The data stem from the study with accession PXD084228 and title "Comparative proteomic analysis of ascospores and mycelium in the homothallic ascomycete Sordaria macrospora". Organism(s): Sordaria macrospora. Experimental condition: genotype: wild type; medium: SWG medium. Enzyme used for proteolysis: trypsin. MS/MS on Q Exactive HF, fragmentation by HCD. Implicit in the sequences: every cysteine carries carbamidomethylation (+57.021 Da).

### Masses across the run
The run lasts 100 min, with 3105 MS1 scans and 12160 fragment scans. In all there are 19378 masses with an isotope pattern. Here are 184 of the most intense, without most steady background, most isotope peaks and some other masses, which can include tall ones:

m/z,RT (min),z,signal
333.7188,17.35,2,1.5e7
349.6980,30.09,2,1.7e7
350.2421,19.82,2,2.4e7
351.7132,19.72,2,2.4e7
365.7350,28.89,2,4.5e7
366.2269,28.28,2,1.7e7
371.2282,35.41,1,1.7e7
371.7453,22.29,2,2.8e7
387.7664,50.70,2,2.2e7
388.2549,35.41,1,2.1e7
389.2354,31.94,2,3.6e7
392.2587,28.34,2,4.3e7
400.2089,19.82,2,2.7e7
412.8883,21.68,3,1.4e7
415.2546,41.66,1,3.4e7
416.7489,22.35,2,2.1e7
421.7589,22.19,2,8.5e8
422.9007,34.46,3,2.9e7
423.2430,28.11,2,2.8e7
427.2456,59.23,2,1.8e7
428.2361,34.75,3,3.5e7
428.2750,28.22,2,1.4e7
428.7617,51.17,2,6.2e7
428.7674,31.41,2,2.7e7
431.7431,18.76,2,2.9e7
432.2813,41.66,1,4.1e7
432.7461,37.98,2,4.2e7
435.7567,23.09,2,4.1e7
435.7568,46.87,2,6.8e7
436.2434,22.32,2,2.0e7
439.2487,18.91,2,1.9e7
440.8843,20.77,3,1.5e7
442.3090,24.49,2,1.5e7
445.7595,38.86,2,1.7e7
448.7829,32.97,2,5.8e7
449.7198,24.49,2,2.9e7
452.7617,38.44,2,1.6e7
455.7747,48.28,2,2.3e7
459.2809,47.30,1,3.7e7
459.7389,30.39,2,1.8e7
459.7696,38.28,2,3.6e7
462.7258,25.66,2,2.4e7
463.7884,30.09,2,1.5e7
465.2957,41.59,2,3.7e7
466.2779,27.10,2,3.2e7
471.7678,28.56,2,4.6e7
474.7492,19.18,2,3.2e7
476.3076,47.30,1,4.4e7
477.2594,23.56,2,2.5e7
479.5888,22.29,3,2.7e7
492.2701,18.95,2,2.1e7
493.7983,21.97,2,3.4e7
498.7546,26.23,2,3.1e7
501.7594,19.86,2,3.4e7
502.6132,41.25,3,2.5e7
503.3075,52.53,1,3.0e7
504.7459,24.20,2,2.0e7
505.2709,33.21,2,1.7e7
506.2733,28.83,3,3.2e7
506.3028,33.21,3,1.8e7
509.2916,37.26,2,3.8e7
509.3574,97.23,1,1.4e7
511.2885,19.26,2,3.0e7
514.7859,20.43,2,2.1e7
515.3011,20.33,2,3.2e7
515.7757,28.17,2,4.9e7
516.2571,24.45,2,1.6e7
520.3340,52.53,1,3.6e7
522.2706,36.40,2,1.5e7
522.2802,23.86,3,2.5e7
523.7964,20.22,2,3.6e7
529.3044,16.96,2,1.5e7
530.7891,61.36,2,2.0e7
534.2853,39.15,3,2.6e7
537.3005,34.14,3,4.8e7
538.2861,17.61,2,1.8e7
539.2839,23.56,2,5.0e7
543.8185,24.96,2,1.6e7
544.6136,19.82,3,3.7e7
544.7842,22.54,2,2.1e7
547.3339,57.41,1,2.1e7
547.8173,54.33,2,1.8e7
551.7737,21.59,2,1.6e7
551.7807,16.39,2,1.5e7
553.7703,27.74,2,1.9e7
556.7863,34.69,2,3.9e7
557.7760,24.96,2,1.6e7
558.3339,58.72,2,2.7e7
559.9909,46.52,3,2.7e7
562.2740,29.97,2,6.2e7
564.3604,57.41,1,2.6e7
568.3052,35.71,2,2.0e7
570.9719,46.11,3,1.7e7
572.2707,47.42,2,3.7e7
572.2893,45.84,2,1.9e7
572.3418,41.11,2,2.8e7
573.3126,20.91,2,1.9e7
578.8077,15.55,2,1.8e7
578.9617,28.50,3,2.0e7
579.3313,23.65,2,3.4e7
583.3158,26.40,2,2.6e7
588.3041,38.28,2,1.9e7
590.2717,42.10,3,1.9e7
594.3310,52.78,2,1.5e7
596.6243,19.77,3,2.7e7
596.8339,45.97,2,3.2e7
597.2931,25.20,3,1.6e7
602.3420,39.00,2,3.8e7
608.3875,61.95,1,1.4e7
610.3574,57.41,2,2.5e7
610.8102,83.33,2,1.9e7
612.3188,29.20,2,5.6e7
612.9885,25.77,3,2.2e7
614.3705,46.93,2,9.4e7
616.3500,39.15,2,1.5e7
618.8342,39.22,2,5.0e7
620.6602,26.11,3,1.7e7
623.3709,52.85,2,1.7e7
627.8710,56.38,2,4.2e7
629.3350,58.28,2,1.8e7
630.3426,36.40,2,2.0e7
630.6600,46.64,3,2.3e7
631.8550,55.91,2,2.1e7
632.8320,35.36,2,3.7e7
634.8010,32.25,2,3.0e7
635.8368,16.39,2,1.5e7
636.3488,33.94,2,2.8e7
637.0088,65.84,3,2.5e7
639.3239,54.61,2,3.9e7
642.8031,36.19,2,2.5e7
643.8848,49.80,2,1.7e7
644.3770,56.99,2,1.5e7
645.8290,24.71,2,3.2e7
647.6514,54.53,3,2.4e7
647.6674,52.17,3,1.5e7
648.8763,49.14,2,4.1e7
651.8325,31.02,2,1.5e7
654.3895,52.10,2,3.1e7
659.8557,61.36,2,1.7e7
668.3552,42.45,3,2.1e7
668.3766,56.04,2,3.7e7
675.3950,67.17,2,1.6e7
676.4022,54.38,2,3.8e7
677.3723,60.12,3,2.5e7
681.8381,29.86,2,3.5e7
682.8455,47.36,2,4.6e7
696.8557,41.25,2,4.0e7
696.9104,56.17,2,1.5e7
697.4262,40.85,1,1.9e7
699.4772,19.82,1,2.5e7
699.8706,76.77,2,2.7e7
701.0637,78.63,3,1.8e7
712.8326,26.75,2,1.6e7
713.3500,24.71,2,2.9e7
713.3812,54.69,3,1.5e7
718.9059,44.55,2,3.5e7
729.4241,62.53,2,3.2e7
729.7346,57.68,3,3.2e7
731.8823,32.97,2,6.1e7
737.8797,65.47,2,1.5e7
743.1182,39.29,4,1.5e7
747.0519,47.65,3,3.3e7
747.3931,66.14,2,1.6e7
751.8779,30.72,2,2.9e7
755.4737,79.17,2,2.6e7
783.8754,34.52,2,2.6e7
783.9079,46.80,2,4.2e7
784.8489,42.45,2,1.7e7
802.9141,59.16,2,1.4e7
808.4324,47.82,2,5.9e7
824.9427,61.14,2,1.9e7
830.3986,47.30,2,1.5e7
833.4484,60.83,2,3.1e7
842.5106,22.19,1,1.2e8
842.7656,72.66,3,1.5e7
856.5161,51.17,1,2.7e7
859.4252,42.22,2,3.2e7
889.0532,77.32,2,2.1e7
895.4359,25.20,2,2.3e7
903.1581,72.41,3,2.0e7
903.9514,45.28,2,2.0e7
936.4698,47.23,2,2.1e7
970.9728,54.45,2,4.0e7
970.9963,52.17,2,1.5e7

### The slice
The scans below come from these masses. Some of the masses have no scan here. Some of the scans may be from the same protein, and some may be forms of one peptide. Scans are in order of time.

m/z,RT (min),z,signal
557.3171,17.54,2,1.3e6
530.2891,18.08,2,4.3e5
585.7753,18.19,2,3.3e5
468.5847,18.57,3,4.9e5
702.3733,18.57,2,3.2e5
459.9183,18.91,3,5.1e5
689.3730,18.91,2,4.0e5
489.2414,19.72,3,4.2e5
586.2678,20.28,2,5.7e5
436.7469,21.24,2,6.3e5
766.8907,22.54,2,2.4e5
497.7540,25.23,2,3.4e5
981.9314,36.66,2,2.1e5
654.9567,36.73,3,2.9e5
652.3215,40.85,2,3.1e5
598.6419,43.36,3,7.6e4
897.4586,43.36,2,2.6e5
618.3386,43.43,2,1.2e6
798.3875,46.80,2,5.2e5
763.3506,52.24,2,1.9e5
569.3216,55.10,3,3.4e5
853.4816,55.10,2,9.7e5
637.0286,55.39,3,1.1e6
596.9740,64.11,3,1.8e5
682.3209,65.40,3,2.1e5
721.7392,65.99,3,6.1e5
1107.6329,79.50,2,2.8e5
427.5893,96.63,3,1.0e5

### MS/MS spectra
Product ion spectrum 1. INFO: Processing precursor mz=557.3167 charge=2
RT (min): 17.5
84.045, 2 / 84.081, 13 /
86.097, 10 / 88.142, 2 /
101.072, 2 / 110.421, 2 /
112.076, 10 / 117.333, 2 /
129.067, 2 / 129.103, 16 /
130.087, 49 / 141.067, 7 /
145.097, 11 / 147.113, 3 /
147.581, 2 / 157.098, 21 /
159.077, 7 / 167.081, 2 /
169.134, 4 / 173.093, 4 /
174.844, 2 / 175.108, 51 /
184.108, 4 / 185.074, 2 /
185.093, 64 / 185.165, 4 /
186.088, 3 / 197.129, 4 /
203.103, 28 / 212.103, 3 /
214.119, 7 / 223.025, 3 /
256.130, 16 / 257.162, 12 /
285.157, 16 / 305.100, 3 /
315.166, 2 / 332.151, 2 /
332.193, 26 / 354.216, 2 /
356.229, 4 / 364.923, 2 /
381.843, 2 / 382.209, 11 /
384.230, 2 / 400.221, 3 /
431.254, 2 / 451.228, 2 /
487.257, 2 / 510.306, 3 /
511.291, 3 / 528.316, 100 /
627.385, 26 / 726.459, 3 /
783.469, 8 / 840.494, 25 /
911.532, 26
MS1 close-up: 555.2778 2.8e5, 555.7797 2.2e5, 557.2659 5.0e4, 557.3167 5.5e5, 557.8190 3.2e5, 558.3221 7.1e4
Leading candidate: TTAGGVVPVGQK
Posterior probability: 99%
Source protein: NADH-ubiquinone oxidoreductase 21.3 kDa subunit (SMACR_05547, A0A8S8ZTQ0)
Ions assigned:
mz,ion
528.316,y5
185.093,b2-H2O
175.108,a2
130.087,y1-NH3
203.103,b2
332.193,y3
627.385,y6
911.532,y10
840.494,y9
157.098,internal-GV
129.103,y1-H2O
256.130,b3-H2O
285.157,internal-VGQ
84.081,Imm-K-NH3
257.162,y2-H2O
382.209,internal-PVGQ
145.097,internal-TA-CO
783.469,y8
214.119,internal-GGV
173.093,internal-TA
197.129,internal-VP
169.134,internal-VP-CO
147.113,y1
511.291,y5-NH3
186.088,internal-GQ
726.459,y7
431.254,y4
315.166,y3-NH3
84.045,Imm-Q-NH3
101.072,Imm-Q
487.257,b6
129.067,internal-AG

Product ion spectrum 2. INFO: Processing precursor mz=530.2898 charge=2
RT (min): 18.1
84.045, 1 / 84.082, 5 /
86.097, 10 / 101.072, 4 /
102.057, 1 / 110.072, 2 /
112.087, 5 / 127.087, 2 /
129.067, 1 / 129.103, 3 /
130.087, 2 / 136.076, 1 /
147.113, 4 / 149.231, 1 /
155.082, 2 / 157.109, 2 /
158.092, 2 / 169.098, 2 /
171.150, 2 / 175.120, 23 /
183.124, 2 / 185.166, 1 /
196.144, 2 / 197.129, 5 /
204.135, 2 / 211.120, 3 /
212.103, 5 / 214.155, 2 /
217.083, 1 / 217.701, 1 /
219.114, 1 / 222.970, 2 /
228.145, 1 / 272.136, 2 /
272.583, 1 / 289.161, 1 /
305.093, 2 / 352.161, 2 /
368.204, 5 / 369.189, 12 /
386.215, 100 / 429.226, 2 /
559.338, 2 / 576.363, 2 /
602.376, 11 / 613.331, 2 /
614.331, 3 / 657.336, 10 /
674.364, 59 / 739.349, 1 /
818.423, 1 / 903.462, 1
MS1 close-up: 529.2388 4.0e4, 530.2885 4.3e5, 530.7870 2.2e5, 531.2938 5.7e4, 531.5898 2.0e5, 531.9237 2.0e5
Leading candidate: RAFAIDPNR
Posterior probability: 99%
Source protein: NADH-ubiquinone oxidoreductase 21.3 kDa subunit (SMACR_05547, A0A8S8ZTQ0)
Ions assigned:
mz,ion
386.215,y3
674.364,b6
175.120,y1
369.189,y3-NH3
86.097,Imm-L/I
657.336,b6-NH3
368.204,y3-H2O
112.087,Imm-R-NH3
212.103,internal-PN
614.331,y5
211.120,b2-NH3
272.136,y2-NH3
157.109,y1-H2O
559.338,b5
429.226,b4-NH3
158.092,y1-NH3
219.114,internal-AF
903.462,y8
289.161,y2
228.145,b2

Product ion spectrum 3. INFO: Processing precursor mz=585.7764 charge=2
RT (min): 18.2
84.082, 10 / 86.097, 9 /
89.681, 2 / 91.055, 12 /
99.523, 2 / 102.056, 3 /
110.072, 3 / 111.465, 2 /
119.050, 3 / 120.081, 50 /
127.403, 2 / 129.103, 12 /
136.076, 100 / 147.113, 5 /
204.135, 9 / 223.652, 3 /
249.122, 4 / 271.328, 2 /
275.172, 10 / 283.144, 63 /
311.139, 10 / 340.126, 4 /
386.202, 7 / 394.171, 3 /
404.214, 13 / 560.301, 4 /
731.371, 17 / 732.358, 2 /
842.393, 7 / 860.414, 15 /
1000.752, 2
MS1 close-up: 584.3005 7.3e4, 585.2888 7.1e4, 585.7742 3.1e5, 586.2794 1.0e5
Leading candidate: YFEGNGVEAGK
Posterior probability: 99%
Source protein: NADH-ubiquinone oxidoreductase 21.3 kDa subunit (SMACR_05547, A0A8S8ZTQ0)
Ions assigned:
mz,ion
136.076,Imm-Y
283.144,a2
120.081,Imm-F
731.371,y8
860.414,y9
404.214,y4
129.103,y1-H2O
84.082,Imm-K-NH3
275.172,y3
311.139,b2
204.135,y2
386.202,y4-H2O
147.113,y1
560.301,y6
102.056,Imm-E

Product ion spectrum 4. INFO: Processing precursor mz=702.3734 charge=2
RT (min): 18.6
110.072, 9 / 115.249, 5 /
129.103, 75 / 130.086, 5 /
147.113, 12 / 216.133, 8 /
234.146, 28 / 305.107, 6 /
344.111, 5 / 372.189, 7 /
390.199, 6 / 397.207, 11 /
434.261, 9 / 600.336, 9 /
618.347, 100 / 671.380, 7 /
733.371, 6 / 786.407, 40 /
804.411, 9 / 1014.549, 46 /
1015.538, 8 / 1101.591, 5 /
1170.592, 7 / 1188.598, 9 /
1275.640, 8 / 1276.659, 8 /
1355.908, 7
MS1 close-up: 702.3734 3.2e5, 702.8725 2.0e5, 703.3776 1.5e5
Leading candidate: KSSSPLADPSSLSK
Posterior probability: 99%
Source protein: Proteasome subunit alpha type (SMACR_06755, A0A8S8ZT95)
Ions assigned:
mz,ion
618.347,y6
129.103,y1-H2O
1014.549,y10
786.407,b8
234.146,y2
147.113,y1
397.207,internal-PLAD
434.261,y4
600.336,b6
1188.598,y12
804.411,y8
1275.640,y13
216.133,b2
372.189,b4-H2O
1170.592,b12
671.380,b7
733.371,y7
390.199,b4
130.086,y1-NH3
1101.591,y11

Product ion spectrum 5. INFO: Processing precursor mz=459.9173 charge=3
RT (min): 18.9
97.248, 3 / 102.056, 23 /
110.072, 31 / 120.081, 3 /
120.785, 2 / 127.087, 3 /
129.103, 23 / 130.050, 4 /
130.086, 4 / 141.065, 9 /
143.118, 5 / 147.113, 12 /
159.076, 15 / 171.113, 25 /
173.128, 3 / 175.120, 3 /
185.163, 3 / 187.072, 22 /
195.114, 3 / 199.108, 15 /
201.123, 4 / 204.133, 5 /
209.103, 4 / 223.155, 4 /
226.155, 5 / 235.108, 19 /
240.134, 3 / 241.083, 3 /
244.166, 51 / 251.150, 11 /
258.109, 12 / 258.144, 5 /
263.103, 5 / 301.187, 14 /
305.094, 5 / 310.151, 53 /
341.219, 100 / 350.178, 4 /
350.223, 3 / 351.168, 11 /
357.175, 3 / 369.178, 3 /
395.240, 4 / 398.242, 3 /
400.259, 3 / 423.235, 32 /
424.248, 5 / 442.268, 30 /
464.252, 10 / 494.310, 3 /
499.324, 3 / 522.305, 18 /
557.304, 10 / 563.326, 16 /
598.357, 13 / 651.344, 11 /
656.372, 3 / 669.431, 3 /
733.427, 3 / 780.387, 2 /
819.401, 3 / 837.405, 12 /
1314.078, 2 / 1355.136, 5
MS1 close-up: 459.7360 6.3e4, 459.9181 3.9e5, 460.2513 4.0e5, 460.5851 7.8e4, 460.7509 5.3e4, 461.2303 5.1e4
Leading candidate: TAHLVEEGVTPPK
Posterior probability: 99%
Source protein: Pyrimidine 5'-nucleotidase (SMACR_01726, A0A8S9A1U0)
Ions assigned:
mz,ion
341.219,y3
310.151,b3
244.166,y2
423.235,b4
110.072,Imm-H
442.268,y4
171.113,y3²⁺
102.056,Imm-E
129.103,y1-H2O
187.072,internal-EG
522.305,b5
159.076,internal-EG-CO
199.108,internal-TP
598.357,y6
147.113,y1
837.405,b8
651.344,b6
251.150,internal-HL
258.144,internal-GVT
226.155,y2-H2O
395.240,a4
209.103,internal-AH
223.155,internal-HL-CO
201.123,internal-VT
130.086,y1-NH3
240.134,internal-GVT-H2O
173.128,internal-VT-CO
195.114,internal-PP
494.310,a5
819.401,b8-H2O
780.387,b7

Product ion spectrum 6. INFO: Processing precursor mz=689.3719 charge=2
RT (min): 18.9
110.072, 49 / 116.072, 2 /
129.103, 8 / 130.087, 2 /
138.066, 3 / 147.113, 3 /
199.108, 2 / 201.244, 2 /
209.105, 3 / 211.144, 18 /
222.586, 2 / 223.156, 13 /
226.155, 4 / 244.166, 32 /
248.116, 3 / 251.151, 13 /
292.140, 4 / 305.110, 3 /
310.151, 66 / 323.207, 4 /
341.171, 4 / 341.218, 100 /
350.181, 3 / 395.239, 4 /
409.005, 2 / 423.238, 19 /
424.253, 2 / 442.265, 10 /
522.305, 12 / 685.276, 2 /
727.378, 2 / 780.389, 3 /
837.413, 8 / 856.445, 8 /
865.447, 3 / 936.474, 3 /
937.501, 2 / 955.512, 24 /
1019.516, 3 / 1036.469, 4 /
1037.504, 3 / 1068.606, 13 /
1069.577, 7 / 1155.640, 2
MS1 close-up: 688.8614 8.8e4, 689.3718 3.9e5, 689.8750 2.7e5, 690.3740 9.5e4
The same neutral mass as scan 5, at another charge and at about the same time. Shared peaks include scan 5's b4, b5, b7, b8, y1, y2, y3 and y4.
Leading candidate: TAHLVEEGVTPPK
Posterior probability: 99%
Source protein: Pyrimidine 5'-nucleotidase (SMACR_01726, A0A8S9A1U0)
Ions assigned:
mz,ion
341.218,y3
310.151,b3
110.072,Imm-H
244.166,y2
955.512,y9
423.238,b4
1068.606,y10
223.156,internal-HL-CO
251.151,internal-HL
522.305,b5
442.265,y4
837.413,b8
856.445,y8
129.103,y1-H2O
395.239,a4
323.207,y3-H2O
226.155,y2-H2O
292.140,b3-H2O
936.474,b9
780.389,b7
209.105,internal-AH
1019.516,b10-H2O
147.113,y1
130.087,y1-NH3
199.108,internal-TP
424.253,y4-H2O
937.501,y9-H2O

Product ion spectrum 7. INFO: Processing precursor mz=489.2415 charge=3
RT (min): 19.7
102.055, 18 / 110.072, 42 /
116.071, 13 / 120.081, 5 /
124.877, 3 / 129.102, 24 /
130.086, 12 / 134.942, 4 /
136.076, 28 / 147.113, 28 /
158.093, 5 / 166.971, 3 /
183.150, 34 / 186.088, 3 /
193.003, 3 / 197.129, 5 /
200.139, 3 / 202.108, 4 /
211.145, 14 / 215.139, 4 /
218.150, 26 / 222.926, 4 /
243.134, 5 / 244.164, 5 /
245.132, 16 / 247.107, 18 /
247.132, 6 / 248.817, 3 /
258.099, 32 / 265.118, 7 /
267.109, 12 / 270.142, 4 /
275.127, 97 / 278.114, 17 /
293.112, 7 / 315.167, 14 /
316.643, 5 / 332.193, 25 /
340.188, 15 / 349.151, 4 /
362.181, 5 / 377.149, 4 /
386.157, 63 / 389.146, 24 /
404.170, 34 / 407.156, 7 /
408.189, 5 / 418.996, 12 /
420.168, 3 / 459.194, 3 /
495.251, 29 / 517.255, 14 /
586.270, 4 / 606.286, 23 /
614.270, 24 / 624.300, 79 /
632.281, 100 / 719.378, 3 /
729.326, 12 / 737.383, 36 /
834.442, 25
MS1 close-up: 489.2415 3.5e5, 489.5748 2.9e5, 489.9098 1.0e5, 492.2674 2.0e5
Leading candidate: HHEIDPLEYNAK
Posterior probability: 99%
Source protein: Pyrimidine 5'-nucleotidase (SMACR_01726, A0A8S9A1U0)
Ions assigned:
mz,ion
632.281,b5
275.127,b2
624.300,y5
386.157,b3-H2O
110.072,Imm-H
737.383,y6
183.150,internal-PL-CO
404.170,b3
495.251,y4
147.113,y1
136.076,Imm-Y
218.150,y2
834.442,y7
332.193,y3
389.146,internal-EYN-H2O
129.102,y1-H2O
614.270,b5-H2O
606.286,y5-H2O
102.055,Imm-E
278.114,internal-YN
340.188,internal-PLE
517.255,b4
211.145,internal-PL
315.167,y3-NH3
130.086,y1-NH3
267.109,internal-HE
729.326,b6
293.112,internal-EY
407.156,internal-EYN
265.118,internal-EY-CO
247.132,a2
316.643,b5²⁺
243.134,internal-EI
158.093,internal-NA-CO
349.151,internal-YNA
215.139,internal-EI-CO
186.088,internal-NA
200.139,y2-H2O
719.378,y6-H2O

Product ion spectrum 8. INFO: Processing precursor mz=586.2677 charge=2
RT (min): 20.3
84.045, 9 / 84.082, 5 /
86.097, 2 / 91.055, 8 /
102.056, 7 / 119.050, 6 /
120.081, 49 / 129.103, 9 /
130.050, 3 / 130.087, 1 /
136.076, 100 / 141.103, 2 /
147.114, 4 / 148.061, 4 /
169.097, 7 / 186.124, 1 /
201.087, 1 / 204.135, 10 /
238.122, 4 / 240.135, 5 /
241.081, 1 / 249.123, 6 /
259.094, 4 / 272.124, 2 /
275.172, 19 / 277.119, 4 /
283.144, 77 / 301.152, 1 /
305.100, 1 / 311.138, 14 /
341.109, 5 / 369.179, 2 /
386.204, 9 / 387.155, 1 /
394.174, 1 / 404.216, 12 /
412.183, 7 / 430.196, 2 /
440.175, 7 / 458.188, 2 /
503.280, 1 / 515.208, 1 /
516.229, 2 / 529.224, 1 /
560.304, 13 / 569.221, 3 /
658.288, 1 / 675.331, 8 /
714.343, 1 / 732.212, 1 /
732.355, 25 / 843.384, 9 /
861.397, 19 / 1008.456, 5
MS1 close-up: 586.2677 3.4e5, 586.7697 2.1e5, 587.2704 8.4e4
Compared with scan 3, this peptide measures about 0.98 Da heavier. Shared peaks include that scan's b2, y1, y2, y3, y4 and y6. Moved by the same mass: that scan's y8 to 732.355, y9 to 861.397.
Leading candidate: YFEGN[Deamidated]GVEAGK
Posterior probability: 99%
Source protein: NADH-ubiquinone oxidoreductase 21.3 kDa subunit (SMACR_05547, A0A8S8ZTQ0)
Ions assigned:
mz,ion
136.076,Imm-Y
283.144,a2
120.081,Imm-F
732.355,y8
861.397,y9
275.172,y3
311.138,b2
560.304,y6
404.216,y4
204.135,y2
843.384,y9-H2O
84.045,Imm-E-H2O
386.204,y4-H2O
129.103,y1-H2O
675.331,y7
412.183,a3
440.175,b3
102.056,Imm-E
249.123,internal-FE-CO
1008.456,y10
84.082,Imm-K-NH3
277.119,internal-FE
147.114,y1
272.124,internal-N[Deamidated]GV
503.280,y5
201.087,internal-EA
186.124,y2-H2O
714.343,y8-H2O
130.087,y1-NH3

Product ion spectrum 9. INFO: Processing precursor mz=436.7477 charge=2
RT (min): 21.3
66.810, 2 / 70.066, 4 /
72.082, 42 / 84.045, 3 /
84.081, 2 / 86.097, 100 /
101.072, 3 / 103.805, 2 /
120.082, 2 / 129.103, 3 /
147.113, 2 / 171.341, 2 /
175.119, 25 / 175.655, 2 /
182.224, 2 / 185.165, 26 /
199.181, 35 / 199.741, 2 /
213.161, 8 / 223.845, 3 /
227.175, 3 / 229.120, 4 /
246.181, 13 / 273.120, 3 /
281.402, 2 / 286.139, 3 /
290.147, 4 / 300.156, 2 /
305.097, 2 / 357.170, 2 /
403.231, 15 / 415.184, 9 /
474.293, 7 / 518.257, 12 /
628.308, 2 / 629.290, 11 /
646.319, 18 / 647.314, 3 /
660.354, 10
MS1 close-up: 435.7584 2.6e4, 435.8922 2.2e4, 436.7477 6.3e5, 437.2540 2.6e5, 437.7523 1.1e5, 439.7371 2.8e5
Leading candidate: LLQDIDR
Posterior probability: 98%
Source protein: Pyrimidine 5'-nucleotidase (SMACR_01726, A0A8S9A1U0)
Ions assigned:
mz,ion
86.097,Imm-L/I
199.181,a2
175.119,y1
646.319,y5
403.231,y3
518.257,y4
629.290,y5-NH3
290.147,y2
229.120,internal-DI
84.045,Imm-Q-NH3
101.072,Imm-Q
273.120,y2-NH3
227.175,b2
628.308,y5-H2O

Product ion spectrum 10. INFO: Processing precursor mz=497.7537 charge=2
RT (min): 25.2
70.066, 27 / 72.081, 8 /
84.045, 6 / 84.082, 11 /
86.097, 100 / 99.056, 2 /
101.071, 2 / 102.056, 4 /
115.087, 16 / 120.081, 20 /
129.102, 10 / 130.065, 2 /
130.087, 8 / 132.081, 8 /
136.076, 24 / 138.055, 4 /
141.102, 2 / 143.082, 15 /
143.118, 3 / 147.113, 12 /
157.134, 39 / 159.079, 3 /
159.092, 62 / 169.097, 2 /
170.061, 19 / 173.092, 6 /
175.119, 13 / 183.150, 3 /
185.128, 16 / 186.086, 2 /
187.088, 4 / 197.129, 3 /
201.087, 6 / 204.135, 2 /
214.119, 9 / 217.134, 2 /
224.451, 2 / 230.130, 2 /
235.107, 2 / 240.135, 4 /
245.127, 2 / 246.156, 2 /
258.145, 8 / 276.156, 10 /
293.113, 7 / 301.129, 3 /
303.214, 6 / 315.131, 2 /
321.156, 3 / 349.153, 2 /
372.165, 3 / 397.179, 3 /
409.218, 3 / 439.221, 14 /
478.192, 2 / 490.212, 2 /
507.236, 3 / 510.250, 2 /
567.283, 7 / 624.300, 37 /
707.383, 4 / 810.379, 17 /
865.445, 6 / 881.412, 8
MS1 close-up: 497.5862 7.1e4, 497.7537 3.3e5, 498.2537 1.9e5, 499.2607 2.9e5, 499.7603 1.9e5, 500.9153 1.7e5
Leading candidate: LAWGGAYEK
Posterior probability: 99%
Source protein: Methyltransferase type 12 domain-containing protein (SMACR_03055, A0A8S8ZSQ6)
Ions assigned:
mz,ion
86.097,Imm-L/I
159.092,Imm-W
157.134,a2
624.300,y6
136.076,Imm-Y
810.379,y7
185.128,b2
439.221,y3
147.113,y1
84.082,Imm-K-NH3
129.102,y1-H2O
276.156,y2
881.412,y8
258.145,y2-H2O
130.087,y1-NH3
293.113,internal-YE
567.283,y5
84.045,Imm-E-H2O
102.056,Imm-E
372.165,internal-AWGG
397.179,y7-NH3²⁺
301.129,internal-WGG
349.153,internal-GGAY
510.250,y4
235.107,internal-AY
186.086,internal-GGA

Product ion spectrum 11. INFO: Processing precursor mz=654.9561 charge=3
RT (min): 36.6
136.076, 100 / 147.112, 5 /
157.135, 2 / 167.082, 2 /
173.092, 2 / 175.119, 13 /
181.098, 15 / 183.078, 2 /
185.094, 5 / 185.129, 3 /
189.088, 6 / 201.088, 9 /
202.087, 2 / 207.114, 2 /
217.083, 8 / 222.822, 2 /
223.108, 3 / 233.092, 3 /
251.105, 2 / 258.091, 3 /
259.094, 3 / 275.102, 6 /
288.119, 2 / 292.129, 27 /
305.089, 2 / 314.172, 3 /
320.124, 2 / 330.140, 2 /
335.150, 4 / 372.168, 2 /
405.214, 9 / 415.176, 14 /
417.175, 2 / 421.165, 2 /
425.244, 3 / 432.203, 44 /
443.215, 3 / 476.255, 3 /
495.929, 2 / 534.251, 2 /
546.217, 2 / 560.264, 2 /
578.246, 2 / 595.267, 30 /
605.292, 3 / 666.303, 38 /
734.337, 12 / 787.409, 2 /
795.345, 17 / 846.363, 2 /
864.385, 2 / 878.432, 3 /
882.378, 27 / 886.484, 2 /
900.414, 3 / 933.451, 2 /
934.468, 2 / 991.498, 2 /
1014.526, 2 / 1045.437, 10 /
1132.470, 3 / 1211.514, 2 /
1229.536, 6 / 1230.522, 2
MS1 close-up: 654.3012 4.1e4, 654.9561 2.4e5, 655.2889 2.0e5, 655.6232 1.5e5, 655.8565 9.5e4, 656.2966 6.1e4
Leading candidate: YQLAEEPSYSEAYPCR
Posterior probability: 99%
Source protein: NADH-ubiquinone oxidoreductase 21.3 kDa subunit (SMACR_05547, A0A8S8ZTQ0)
Ions assigned:
mz,ion
136.076,Imm-Y
432.203,y3
666.303,y5
595.267,y4
882.378,y7
292.129,b2
795.345,y6
415.176,y3-NH3
175.119,y1
734.337,b6
1045.437,y8
201.088,internal-AE
405.214,b3
217.083,internal-SE
275.102,b2-NH3
1229.536,y10
189.088,internal-SE-CO
185.094,internal-PS
335.150,y2
185.129,internal-LA
259.094,internal-EE
223.108,internal-SY-CO
258.091,internal-PC
443.215,internal-LAEE
1132.470,y9
314.172,internal-LAE
605.292,b5
476.255,b4
233.092,internal-SY-H2O
173.092,internal-AE-CO
288.119,internal-SEA
1211.514,y10-H2O
167.082,internal-PS-H2O
157.135,internal-LA-CO
251.105,internal-SY
183.078,internal-AE-H2O

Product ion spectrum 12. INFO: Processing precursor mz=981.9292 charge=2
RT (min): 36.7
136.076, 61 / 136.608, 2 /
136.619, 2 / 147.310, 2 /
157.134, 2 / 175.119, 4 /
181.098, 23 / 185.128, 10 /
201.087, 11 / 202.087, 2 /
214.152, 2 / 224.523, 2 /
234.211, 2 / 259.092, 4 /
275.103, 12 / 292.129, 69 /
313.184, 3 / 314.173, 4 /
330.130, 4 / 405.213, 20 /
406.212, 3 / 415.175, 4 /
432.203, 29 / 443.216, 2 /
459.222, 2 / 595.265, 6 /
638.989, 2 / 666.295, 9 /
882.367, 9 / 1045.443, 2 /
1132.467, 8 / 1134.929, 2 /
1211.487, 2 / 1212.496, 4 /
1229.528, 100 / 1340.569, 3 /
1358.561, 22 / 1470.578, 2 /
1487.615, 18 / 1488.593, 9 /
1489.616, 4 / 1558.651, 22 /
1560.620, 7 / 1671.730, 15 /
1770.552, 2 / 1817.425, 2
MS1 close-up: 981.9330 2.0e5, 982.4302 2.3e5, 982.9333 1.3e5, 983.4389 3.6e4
The same neutral mass as scan 11, in a different charge state and at about the same time. Shared peaks include scan 11's b2, b3, y1, y3, y4, y8, y9 and y10.
Leading candidate: YQLAEEPSYSEAYPCR
Posterior probability: 99%
Source protein: NADH-ubiquinone oxidoreductase 21.3 kDa subunit (SMACR_05547, A0A8S8ZTQ0)
Ions assigned:
mz,ion
1229.528,y10
292.129,b2
136.076,Imm-Y
432.203,y3
1558.651,y13
1358.561,y11
405.213,b3
1487.615,y12
1671.730,y14
275.103,b2-NH3
201.087,internal-AE
185.128,internal-LA
1132.467,y9
595.265,y4
175.119,y1
1212.496,y10-NH3
415.175,y3-NH3
314.173,internal-LAE
330.130,internal-AEE
259.092,internal-EE
313.184,internal-QLA
1340.569,y11-H2O
1045.443,y8
157.134,internal-LA-CO
459.222,b4-NH3
1470.578,y12-NH3
443.216,internal-LAEE

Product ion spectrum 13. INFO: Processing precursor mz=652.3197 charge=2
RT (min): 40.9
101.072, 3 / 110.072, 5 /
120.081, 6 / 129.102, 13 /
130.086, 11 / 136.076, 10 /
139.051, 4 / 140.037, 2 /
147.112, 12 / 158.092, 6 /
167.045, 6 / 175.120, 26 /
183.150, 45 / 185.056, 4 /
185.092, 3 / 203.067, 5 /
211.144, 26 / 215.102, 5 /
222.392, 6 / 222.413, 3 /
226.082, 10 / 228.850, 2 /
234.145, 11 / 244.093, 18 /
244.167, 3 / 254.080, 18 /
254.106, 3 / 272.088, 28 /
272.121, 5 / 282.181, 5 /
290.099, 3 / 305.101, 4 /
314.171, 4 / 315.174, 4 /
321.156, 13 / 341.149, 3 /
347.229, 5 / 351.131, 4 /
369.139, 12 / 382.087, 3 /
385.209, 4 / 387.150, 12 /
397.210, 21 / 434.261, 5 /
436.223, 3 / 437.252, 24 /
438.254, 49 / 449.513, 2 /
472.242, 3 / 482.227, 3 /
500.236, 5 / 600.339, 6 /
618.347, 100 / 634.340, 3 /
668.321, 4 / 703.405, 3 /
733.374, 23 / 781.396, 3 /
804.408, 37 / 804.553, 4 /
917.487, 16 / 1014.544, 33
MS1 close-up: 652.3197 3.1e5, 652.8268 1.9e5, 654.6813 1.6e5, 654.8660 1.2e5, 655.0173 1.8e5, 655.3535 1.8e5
Relative to scan 4, the neutral mass is about 100.11 Da lighter. Shared peaks include scan 4's y1, y2, y4, y6, y7, y8 and y10. Moved by the same mass: that scan's b4 to 290.099 (b3 here), b6 to 500.236 (b5 here).
Leading candidate: [Formyl]-SSSPLADPSSLSK
Posterior probability: 75%
Close rivals: S[Formyl]SSPLADPSSLSK, 5%; SS[Formyl]SPLADPSSLSK, 5%
Source protein: Proteasome subunit alpha type (SMACR_06755, A0A8S8ZT95)
Ions assigned for the first candidate:
mz,ion
618.347,y6
183.150,internal-PL-CO
804.408,y8
1014.544,y10
272.088,b3-H2O
211.144,internal-PL
733.374,y7
397.210,internal-PLAD
917.487,y9
129.102,y1-H2O
369.139,b4-H2O
387.150,b4
147.112,y1
234.145,y2
130.086,y1-NH3
600.339,y6-H2O
203.067,b2
282.181,internal-PLA
500.236,b5
434.261,y4
347.229,y3
185.056,b2-H2O
385.209,internal-SSPL
290.099,b3
482.227,b5-H2O
185.092,internal-SP
472.242,a5

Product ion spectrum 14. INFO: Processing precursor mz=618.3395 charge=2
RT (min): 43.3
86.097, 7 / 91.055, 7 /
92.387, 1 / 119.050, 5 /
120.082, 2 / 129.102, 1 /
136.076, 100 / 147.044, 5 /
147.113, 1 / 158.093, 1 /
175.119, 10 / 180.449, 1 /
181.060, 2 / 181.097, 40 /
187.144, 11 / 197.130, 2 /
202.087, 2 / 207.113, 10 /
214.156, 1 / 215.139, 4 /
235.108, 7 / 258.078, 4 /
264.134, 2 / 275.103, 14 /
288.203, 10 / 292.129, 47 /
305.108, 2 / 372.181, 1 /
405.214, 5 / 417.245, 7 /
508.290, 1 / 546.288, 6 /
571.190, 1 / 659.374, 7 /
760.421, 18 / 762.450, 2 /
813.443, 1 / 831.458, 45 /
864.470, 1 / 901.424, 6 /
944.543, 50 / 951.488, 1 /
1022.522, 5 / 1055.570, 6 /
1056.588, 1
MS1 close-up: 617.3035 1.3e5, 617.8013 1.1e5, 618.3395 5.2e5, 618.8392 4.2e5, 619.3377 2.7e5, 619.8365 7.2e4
Leading candidate: YQIATLEELR
Posterior probability: 99%
Source protein: Pyrimidine 5'-nucleotidase (SMACR_01726, A0A8S9A1U0)
Ions assigned:
mz,ion
136.076,Imm-Y
944.543,y8
292.129,b2
831.458,y7
760.421,y6
275.103,b2-NH3
187.144,internal-TL-CO
175.119,y1
288.203,y2
86.097,Imm-L/I
659.374,y5
417.245,y3
546.288,y4
1055.570,y9-NH3
405.214,b3
215.139,internal-TL
264.134,a2
197.130,internal-TL-H2O
813.443,y7-H2O
158.093,y1-NH3

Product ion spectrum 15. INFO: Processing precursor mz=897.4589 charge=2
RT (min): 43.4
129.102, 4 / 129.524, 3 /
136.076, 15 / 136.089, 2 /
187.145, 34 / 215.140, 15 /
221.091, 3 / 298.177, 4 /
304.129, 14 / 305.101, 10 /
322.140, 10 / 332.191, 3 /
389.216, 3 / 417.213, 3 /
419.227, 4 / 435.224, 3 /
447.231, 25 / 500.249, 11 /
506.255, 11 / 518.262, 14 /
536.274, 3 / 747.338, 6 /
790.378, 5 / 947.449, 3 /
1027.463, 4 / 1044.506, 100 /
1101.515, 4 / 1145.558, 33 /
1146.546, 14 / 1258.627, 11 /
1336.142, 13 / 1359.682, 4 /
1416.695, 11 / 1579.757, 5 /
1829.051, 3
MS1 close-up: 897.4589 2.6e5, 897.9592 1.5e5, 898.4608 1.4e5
Leading candidate: TIYGTLTPSLNADGTGGR
Posterior probability: 99%
Source protein: Methyltransferase type 12 domain-containing protein (SMACR_03055, A0A8S8ZSQ6)
Ions assigned:
mz,ion
1044.506,y11
187.145,a2
1145.558,y12
447.231,y5
215.140,b2
136.076,Imm-Y
518.262,b5-H2O
304.129,internal-YGT-H2O
1416.695,y15
1258.627,y13
322.140,internal-YGT
747.338,y8
790.378,y16²⁺
1579.757,y16
1359.682,y14
1027.463,y11-NH3
298.177,internal-PSL
536.274,b5
417.213,b4-H2O
947.449,y10
221.091,internal-YG
435.224,b4

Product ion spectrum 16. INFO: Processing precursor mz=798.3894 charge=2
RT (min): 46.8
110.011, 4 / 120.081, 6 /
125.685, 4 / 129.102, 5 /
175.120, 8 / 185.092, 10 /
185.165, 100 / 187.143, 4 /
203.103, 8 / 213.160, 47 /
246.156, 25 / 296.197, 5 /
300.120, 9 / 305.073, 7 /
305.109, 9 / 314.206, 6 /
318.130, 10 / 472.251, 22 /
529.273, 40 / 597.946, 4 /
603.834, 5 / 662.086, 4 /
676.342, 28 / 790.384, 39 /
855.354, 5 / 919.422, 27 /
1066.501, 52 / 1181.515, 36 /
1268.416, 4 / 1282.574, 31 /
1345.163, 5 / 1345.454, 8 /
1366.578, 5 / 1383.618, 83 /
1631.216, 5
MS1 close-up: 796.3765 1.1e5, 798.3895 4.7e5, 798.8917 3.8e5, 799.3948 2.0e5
Leading candidate: VITTDFENFGPEAR
Posterior probability: 99%
Source protein: Methyltransferase type 12 domain-containing protein (SMACR_03055, A0A8S8ZSQ6)
Ions assigned:
mz,ion
185.165,a2
1383.618,y12
1066.501,y9
213.160,b2
529.273,y5
790.384,y7
1181.515,y10
1282.574,y11
676.342,y6
919.422,y8
246.156,y2
472.251,y4
185.092,internal-TT-H2O
318.130,internal-TTD
300.120,internal-TTD-H2O
203.103,internal-TT
175.120,y1
120.081,Imm-F
314.206,b3
296.197,b3-H2O
1366.578,y12-NH3

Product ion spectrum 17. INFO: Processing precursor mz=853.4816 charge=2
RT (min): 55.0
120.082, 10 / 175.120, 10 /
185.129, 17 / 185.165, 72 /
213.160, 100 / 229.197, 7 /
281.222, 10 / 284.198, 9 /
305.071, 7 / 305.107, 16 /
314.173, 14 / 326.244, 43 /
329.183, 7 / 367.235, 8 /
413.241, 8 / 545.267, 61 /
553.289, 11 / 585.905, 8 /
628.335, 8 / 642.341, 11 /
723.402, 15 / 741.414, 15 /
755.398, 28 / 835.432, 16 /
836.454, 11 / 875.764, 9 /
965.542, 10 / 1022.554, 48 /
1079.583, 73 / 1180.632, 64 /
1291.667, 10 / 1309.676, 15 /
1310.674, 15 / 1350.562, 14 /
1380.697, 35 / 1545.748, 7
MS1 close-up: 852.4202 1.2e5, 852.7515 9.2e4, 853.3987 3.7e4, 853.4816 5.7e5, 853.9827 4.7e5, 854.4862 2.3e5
Leading candidate: LVLAETGGLPPLPSGER
Posterior probability: 99%
Source protein: NADH-ubiquinone oxidoreductase 21.3 kDa subunit (SMACR_05547, A0A8S8ZTQ0)
Ions assigned:
mz,ion
213.160,b2
1079.583,y11
185.165,a2
1180.632,y12
545.267,y5
1022.554,y10
326.244,b3
1380.697,y14
755.398,y7
185.129,internal-LA
835.432,y8-NH3
723.402,b8-H2O
741.414,b8
1310.674,y13 isotope
1309.676,y13
314.173,internal-LAE
965.542,y9
1291.667,y13-H2O
175.120,y1
284.198,internal-VLA
413.241,internal-VLAE
329.183,internal-TGGL

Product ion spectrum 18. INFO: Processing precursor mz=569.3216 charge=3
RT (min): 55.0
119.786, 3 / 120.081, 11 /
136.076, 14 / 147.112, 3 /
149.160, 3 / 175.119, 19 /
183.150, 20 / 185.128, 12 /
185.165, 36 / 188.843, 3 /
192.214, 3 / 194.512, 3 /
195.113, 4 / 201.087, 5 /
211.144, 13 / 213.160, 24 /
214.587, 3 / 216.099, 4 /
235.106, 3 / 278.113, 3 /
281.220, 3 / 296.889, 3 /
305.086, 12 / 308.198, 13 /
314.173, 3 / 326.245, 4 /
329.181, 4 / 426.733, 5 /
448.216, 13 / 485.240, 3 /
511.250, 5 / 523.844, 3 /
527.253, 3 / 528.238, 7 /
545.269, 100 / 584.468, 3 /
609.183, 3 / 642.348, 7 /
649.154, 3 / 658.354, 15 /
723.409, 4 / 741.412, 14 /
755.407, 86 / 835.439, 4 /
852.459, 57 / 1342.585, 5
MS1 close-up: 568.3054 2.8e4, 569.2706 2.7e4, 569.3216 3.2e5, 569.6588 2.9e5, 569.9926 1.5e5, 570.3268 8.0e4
Same neutral mass as scan 17, in a different charge state and at about the same time. Shared peaks include scan 17's b2, b3, b8, y1, y5 and y7.
Leading candidate: LVLAETGGLPPLPSGER
Posterior probability: 99%
Source protein: NADH-ubiquinone oxidoreductase 21.3 kDa subunit (SMACR_05547, A0A8S8ZTQ0)
Ions assigned:
mz,ion
545.269,y5
755.407,y7
852.459,y8
185.165,a2
213.160,b2
183.150,internal-LP-CO
175.119,y1
658.354,y6
741.412,b8
448.216,y4
211.144,internal-LP
308.198,internal-LPP
185.128,internal-LA
528.238,y5-NH3
426.733,y8²⁺
201.087,internal-AE
326.245,b3
329.181,internal-TGGL
723.409,b8-H2O
195.113,internal-PP
835.439,y8-NH3
216.099,y4-NH3²⁺
314.173,internal-LAE
527.253,y5-H2O

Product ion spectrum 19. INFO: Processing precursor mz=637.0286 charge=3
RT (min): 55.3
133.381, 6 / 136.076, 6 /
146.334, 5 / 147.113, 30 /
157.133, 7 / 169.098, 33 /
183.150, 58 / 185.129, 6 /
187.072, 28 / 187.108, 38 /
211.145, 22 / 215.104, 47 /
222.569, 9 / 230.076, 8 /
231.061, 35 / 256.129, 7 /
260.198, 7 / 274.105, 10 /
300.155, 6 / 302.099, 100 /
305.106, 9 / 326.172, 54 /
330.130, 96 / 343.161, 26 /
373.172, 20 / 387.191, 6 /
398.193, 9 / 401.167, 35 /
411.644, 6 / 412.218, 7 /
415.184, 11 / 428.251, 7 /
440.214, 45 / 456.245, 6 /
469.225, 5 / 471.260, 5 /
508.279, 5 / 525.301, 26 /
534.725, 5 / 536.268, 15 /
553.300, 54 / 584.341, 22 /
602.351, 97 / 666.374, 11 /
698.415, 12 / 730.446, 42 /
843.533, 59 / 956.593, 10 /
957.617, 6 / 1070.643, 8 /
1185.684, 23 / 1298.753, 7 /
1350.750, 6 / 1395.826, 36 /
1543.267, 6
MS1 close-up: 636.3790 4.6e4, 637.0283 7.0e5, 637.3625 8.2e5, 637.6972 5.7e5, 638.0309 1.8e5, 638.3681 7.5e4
Leading candidate: VDDALPLDNIIKPSASLK
Posterior probability: 99%
Source protein: Pyrimidine 5'-nucleotidase (SMACR_01726, A0A8S9A1U0)
Ions assigned:
mz,ion
302.099,internal-DDA
602.351,y6
330.130,b3
843.533,y8
183.150,internal-LP-CO
553.300,internal-PLDNI
326.172,internal-PLD
215.104,b2
440.214,internal-PLDN
730.446,y7
187.108,a2
1395.826,y13
401.167,b4
231.061,internal-DD
147.113,y1
187.072,internal-DA
343.161,internal-LDN
1185.684,y11
584.341,y6-H2O
211.145,internal-LP
373.172,a4
698.415,y13²⁺
415.184,internal-DDAL
230.076,internal-DN
157.133,internal-AL-CO
256.129,internal-PSA
260.198,y2
456.245,internal-LDNI
300.155,internal-DAL
185.129,internal-AL

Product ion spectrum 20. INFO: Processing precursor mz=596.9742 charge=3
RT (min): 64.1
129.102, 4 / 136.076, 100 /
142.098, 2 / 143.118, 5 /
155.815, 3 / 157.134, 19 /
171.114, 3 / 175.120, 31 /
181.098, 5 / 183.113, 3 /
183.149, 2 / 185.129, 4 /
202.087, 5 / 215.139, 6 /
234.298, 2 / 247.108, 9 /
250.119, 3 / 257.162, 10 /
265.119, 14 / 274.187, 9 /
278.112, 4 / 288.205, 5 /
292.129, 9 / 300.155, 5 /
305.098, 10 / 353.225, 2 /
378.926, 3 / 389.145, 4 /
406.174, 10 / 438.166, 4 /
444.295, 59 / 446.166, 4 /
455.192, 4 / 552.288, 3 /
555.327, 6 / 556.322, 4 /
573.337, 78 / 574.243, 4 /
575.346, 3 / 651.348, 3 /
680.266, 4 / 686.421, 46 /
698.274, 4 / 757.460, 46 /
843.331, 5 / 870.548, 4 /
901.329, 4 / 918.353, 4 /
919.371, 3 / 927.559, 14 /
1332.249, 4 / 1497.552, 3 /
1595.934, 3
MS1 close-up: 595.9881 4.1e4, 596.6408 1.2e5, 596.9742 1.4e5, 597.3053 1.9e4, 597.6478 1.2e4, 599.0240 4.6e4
Leading candidate: EYYQNYGLAIEGLVR with an M+1 precursor
Posterior probability: 99%
Source protein: Pyrimidine 5'-nucleotidase (SMACR_01726, A0A8S9A1U0)
Ions assigned:
mz,ion
136.076,Imm-Y
573.337,y5
444.295,y4
686.421,y6
757.460,y7
175.120,y1
157.134,internal-LA-CO
265.119,a2
927.559,y9
406.174,internal-YQN
257.162,y2-NH3
292.129,internal-YQ
274.187,y2
555.327,y5-H2O
300.155,internal-IEG
843.331,b6-H2O
143.118,internal-GL-CO
698.274,b5
278.112,internal-NY
185.129,internal-LA
438.166,b3-H2O
455.192,internal-YYQ
870.548,y8
680.266,b5-H2O
901.329,b7-NH3
918.353,b7
171.114,internal-GL
250.119,internal-NY-CO

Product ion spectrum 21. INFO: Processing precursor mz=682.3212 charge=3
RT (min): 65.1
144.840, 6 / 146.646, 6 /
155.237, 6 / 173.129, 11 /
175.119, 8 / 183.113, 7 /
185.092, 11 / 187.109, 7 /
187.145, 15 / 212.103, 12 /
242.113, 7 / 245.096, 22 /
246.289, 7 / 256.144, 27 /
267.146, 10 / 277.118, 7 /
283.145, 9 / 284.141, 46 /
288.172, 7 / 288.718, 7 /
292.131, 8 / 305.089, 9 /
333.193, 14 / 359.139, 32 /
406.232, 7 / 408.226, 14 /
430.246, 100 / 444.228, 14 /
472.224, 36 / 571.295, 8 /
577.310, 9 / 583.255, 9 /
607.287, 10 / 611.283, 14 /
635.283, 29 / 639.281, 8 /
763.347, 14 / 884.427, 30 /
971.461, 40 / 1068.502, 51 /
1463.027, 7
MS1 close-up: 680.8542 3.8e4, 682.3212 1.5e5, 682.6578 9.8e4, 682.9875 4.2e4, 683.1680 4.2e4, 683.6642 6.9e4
Leading candidate: GGPM[Oxidation]LYQVDPSGSYFPWK
Posterior probability: 99%
Source protein: Proteasome subunit alpha type (SMACR_06755, A0A8S8ZT95)
Ions assigned:
mz,ion
430.246,y3
1068.502,y9
284.141,internal-PW
971.461,y8
472.224,b5
359.139,b4
884.427,y7
635.283,b6
256.144,internal-PW-CO
245.096,internal-PM[Oxidation]
408.226,b5-CH4SO
444.228,a5
333.193,y2
763.347,b7
212.103,b3
185.092,internal-PS
607.287,a6
577.310,y4
292.131,internal-YQ
639.281,internal-PSGSYF
242.113,internal-PSG

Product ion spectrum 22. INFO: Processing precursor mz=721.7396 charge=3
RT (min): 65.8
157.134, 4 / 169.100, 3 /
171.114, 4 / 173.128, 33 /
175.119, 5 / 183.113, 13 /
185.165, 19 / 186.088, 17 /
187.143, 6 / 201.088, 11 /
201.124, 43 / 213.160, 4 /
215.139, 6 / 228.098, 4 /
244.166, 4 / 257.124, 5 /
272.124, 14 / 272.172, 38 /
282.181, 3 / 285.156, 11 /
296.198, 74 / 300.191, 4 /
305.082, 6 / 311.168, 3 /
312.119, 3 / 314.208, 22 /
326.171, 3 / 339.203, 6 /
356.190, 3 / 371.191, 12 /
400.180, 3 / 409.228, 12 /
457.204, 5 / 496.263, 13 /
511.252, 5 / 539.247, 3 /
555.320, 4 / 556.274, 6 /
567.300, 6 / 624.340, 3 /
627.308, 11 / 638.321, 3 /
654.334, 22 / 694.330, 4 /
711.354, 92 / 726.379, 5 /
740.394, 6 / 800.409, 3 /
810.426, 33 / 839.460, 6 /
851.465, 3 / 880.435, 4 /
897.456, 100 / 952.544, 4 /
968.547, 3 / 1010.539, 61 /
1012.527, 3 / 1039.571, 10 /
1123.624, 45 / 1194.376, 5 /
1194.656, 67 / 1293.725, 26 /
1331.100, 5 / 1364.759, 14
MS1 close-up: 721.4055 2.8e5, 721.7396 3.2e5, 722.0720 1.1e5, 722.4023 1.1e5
Leading candidate: LSIVGQAEAVALLSVGSASHPR with an M+1 precursor
Posterior probability: 99%
Source protein: NADH-ubiquinone oxidoreductase 21.3 kDa subunit (SMACR_05547, A0A8S8ZTQ0)
Ions assigned:
mz,ion
897.456,y9
711.354,y7
296.198,b3-H2O
1194.656,y12
1010.539,y10
1123.624,y11
201.124,b2
272.172,y2
810.426,y8
173.128,a2
1293.725,y13
654.334,y6
314.208,b3
185.165,internal-IV-CO
186.088,internal-GQ
272.124,internal-AEA
1364.759,y14
183.113,b2-H2O
496.263,y4
371.191,internal-AEAV
409.228,y3
201.088,internal-AE
285.156,internal-VGQ
1039.571,b11
567.300,y5
257.124,internal-GQA
175.119,y1
300.191,internal-SIV
213.160,internal-IV
694.330,y7-NH3
171.114,internal-AV
880.435,y9-NH3
282.181,internal-SIV-H2O
968.547,b10
851.465,b9-H2O
400.180,internal-QAEA

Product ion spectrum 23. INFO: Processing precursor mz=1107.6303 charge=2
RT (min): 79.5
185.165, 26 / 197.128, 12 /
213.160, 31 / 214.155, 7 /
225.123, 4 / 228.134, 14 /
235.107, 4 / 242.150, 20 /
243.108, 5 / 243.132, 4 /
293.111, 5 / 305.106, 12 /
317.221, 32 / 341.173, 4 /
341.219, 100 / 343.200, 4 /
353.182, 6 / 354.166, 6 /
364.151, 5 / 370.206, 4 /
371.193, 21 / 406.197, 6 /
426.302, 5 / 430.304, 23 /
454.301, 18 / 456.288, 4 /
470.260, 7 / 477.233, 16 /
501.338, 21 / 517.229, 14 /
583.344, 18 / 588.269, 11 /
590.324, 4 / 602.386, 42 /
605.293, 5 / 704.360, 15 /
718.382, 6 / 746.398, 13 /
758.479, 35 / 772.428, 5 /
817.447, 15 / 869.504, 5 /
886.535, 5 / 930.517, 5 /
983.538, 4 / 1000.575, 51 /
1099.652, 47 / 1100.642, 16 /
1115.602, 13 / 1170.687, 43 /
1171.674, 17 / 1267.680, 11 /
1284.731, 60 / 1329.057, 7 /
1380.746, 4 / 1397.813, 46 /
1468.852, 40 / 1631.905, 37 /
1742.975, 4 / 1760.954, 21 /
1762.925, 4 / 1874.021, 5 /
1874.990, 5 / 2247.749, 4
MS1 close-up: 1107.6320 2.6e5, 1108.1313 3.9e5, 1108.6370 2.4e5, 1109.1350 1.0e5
Leading candidate: LVQIEYALNAVNQGVTALGIK
Posterior probability: 99%
Source protein: Proteasome subunit alpha type (SMACR_06755, A0A8S8ZT95)
Ions assigned:
mz,ion
341.219,b3
1284.731,y13
1000.575,y10
1099.652,y11
1397.813,y14
1170.687,y12
602.386,y6
1468.852,y15
1631.905,y16
758.479,y8
317.221,y3
213.160,b2
185.165,a2
430.304,y4
1760.954,y17
371.193,internal-QIE
501.338,y5
242.150,internal-QI
454.301,b4
583.344,b5
477.233,internal-IEYA
817.447,b7
228.134,internal-VQ
1115.602,b10
746.398,b6
1267.680,y13-NH3
470.260,internal-VQIE
214.155,internal-QI-CO
406.197,internal-IEY
353.182,internal-QIE-H2O
1874.021,y18
886.535,y9
364.151,internal-EYA
293.111,internal-EY
869.504,y9-NH3
930.517,b8
243.108,internal-NQ
983.538,y10-NH3
370.206,internal-ALNA
243.132,internal-IE
343.200,internal-TALG
1742.975,y17-H2O
225.123,internal-IE-H2O
235.107,internal-YA

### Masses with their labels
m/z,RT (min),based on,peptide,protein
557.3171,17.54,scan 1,TTAGGVVPVGQK,NADH-ubiquinone oxidoreductase 21.3 kDa subunit (A0A8S8ZTQ0)
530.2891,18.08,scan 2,RAFAIDPNR,NADH-ubiquinone oxidoreductase 21.3 kDa subunit (A0A8S8ZTQ0)
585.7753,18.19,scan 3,YFEGNGVEAGK,NADH-ubiquinone oxidoreductase 21.3 kDa subunit (A0A8S8ZTQ0)
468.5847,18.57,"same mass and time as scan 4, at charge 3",KSSSPLADPSSLSK,Proteasome subunit alpha type (A0A8S8ZT95)
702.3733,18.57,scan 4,KSSSPLADPSSLSK,Proteasome subunit alpha type (A0A8S8ZT95)
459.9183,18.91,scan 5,TAHLVEEGVTPPK,Pyrimidine 5'-nucleotidase (A0A8S9A1U0)
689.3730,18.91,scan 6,TAHLVEEGVTPPK,Pyrimidine 5'-nucleotidase (A0A8S9A1U0)
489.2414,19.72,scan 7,HHEIDPLEYNAK,Pyrimidine 5'-nucleotidase (A0A8S9A1U0)
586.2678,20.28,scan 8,YFEGN[Deamidated]GVEAGK,NADH-ubiquinone oxidoreductase 21.3 kDa subunit (A0A8S8ZTQ0)
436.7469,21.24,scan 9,LLQDIDR,Pyrimidine 5'-nucleotidase (A0A8S9A1U0)
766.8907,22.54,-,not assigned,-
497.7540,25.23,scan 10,LAWGGAYEK,Methyltransferase type 12 domain-containing protein (A0A8S8ZSQ6)
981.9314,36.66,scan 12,YQLAEEPSYSEAYPCR,NADH-ubiquinone oxidoreductase 21.3 kDa subunit (A0A8S8ZTQ0)
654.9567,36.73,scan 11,YQLAEEPSYSEAYPCR,NADH-ubiquinone oxidoreductase 21.3 kDa subunit (A0A8S8ZTQ0)
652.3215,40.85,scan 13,[Formyl]-SSSPLADPSSLSK (site uncertain),Proteasome subunit alpha type (A0A8S8ZT95)
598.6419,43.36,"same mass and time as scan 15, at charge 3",TIYGTLTPSLNADGTGGR,Methyltransferase type 12 domain-containing protein (A0A8S8ZSQ6)
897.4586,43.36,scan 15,TIYGTLTPSLNADGTGGR,Methyltransferase type 12 domain-containing protein (A0A8S8ZSQ6)
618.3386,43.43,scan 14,YQIATLEELR,Pyrimidine 5'-nucleotidase (A0A8S9A1U0)
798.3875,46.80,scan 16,VITTDFENFGPEAR,Methyltransferase type 12 domain-containing protein (A0A8S8ZSQ6)
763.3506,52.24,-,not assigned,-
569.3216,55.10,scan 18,LVLAETGGLPPLPSGER,NADH-ubiquinone oxidoreductase 21.3 kDa subunit (A0A8S8ZTQ0)
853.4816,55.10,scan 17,LVLAETGGLPPLPSGER,NADH-ubiquinone oxidoreductase 21.3 kDa subunit (A0A8S8ZTQ0)
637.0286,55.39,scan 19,VDDALPLDNIIKPSASLK,Pyrimidine 5'-nucleotidase (A0A8S9A1U0)
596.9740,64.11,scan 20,EYYQNYGLAIEGLVR with an M+1 precursor,Pyrimidine 5'-nucleotidase (A0A8S9A1U0)
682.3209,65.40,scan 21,GGPM[Oxidation]LYQVDPSGSYFPWK,Proteasome subunit alpha type (A0A8S8ZT95)
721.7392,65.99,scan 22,LSIVGQAEAVALLSVGSASHPR with an M+1 precursor,NADH-ubiquinone oxidoreductase 21.3 kDa subunit (A0A8S8ZTQ0)
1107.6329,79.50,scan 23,LVQIEYALNAVNQGVTALGIK,Proteasome subunit alpha type (A0A8S8ZT95)
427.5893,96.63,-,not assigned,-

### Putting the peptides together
- Scans 1, 2, 3, 8, 11, 12, 17, 18 and 22: 6 peptides of NADH-ubiquinone oxidoreductase 21.3 kDa subunit (SMACR_05547, A0A8S8ZTQ0). These scans cover residues 12-23, 37-45, 96-117, 144-171 and 183-198 of its 201 residues.
- Scans 4, 13, 21 and 23: 4 peptides of Proteasome subunit alpha type (SMACR_06755, A0A8S8ZT95). These scans cover residues 18-38, 50-63 and 179-196 of its 286 residues.
- Scans 5, 6, 7, 9, 14, 19 and 20: 6 peptides of Pyrimidine 5'-nucleotidase (SMACR_01726, A0A8S9A1U0). These scans cover residues 65-109, 111-117, 205-217 and 223-232 of its 244 residues.
- Scans 10, 15 and 16: 3 peptides of Methyltransferase type 12 domain-containing protein (SMACR_03055, A0A8S8ZSQ6). These scans cover residues 128-136 and 190-221 of its 293 residues.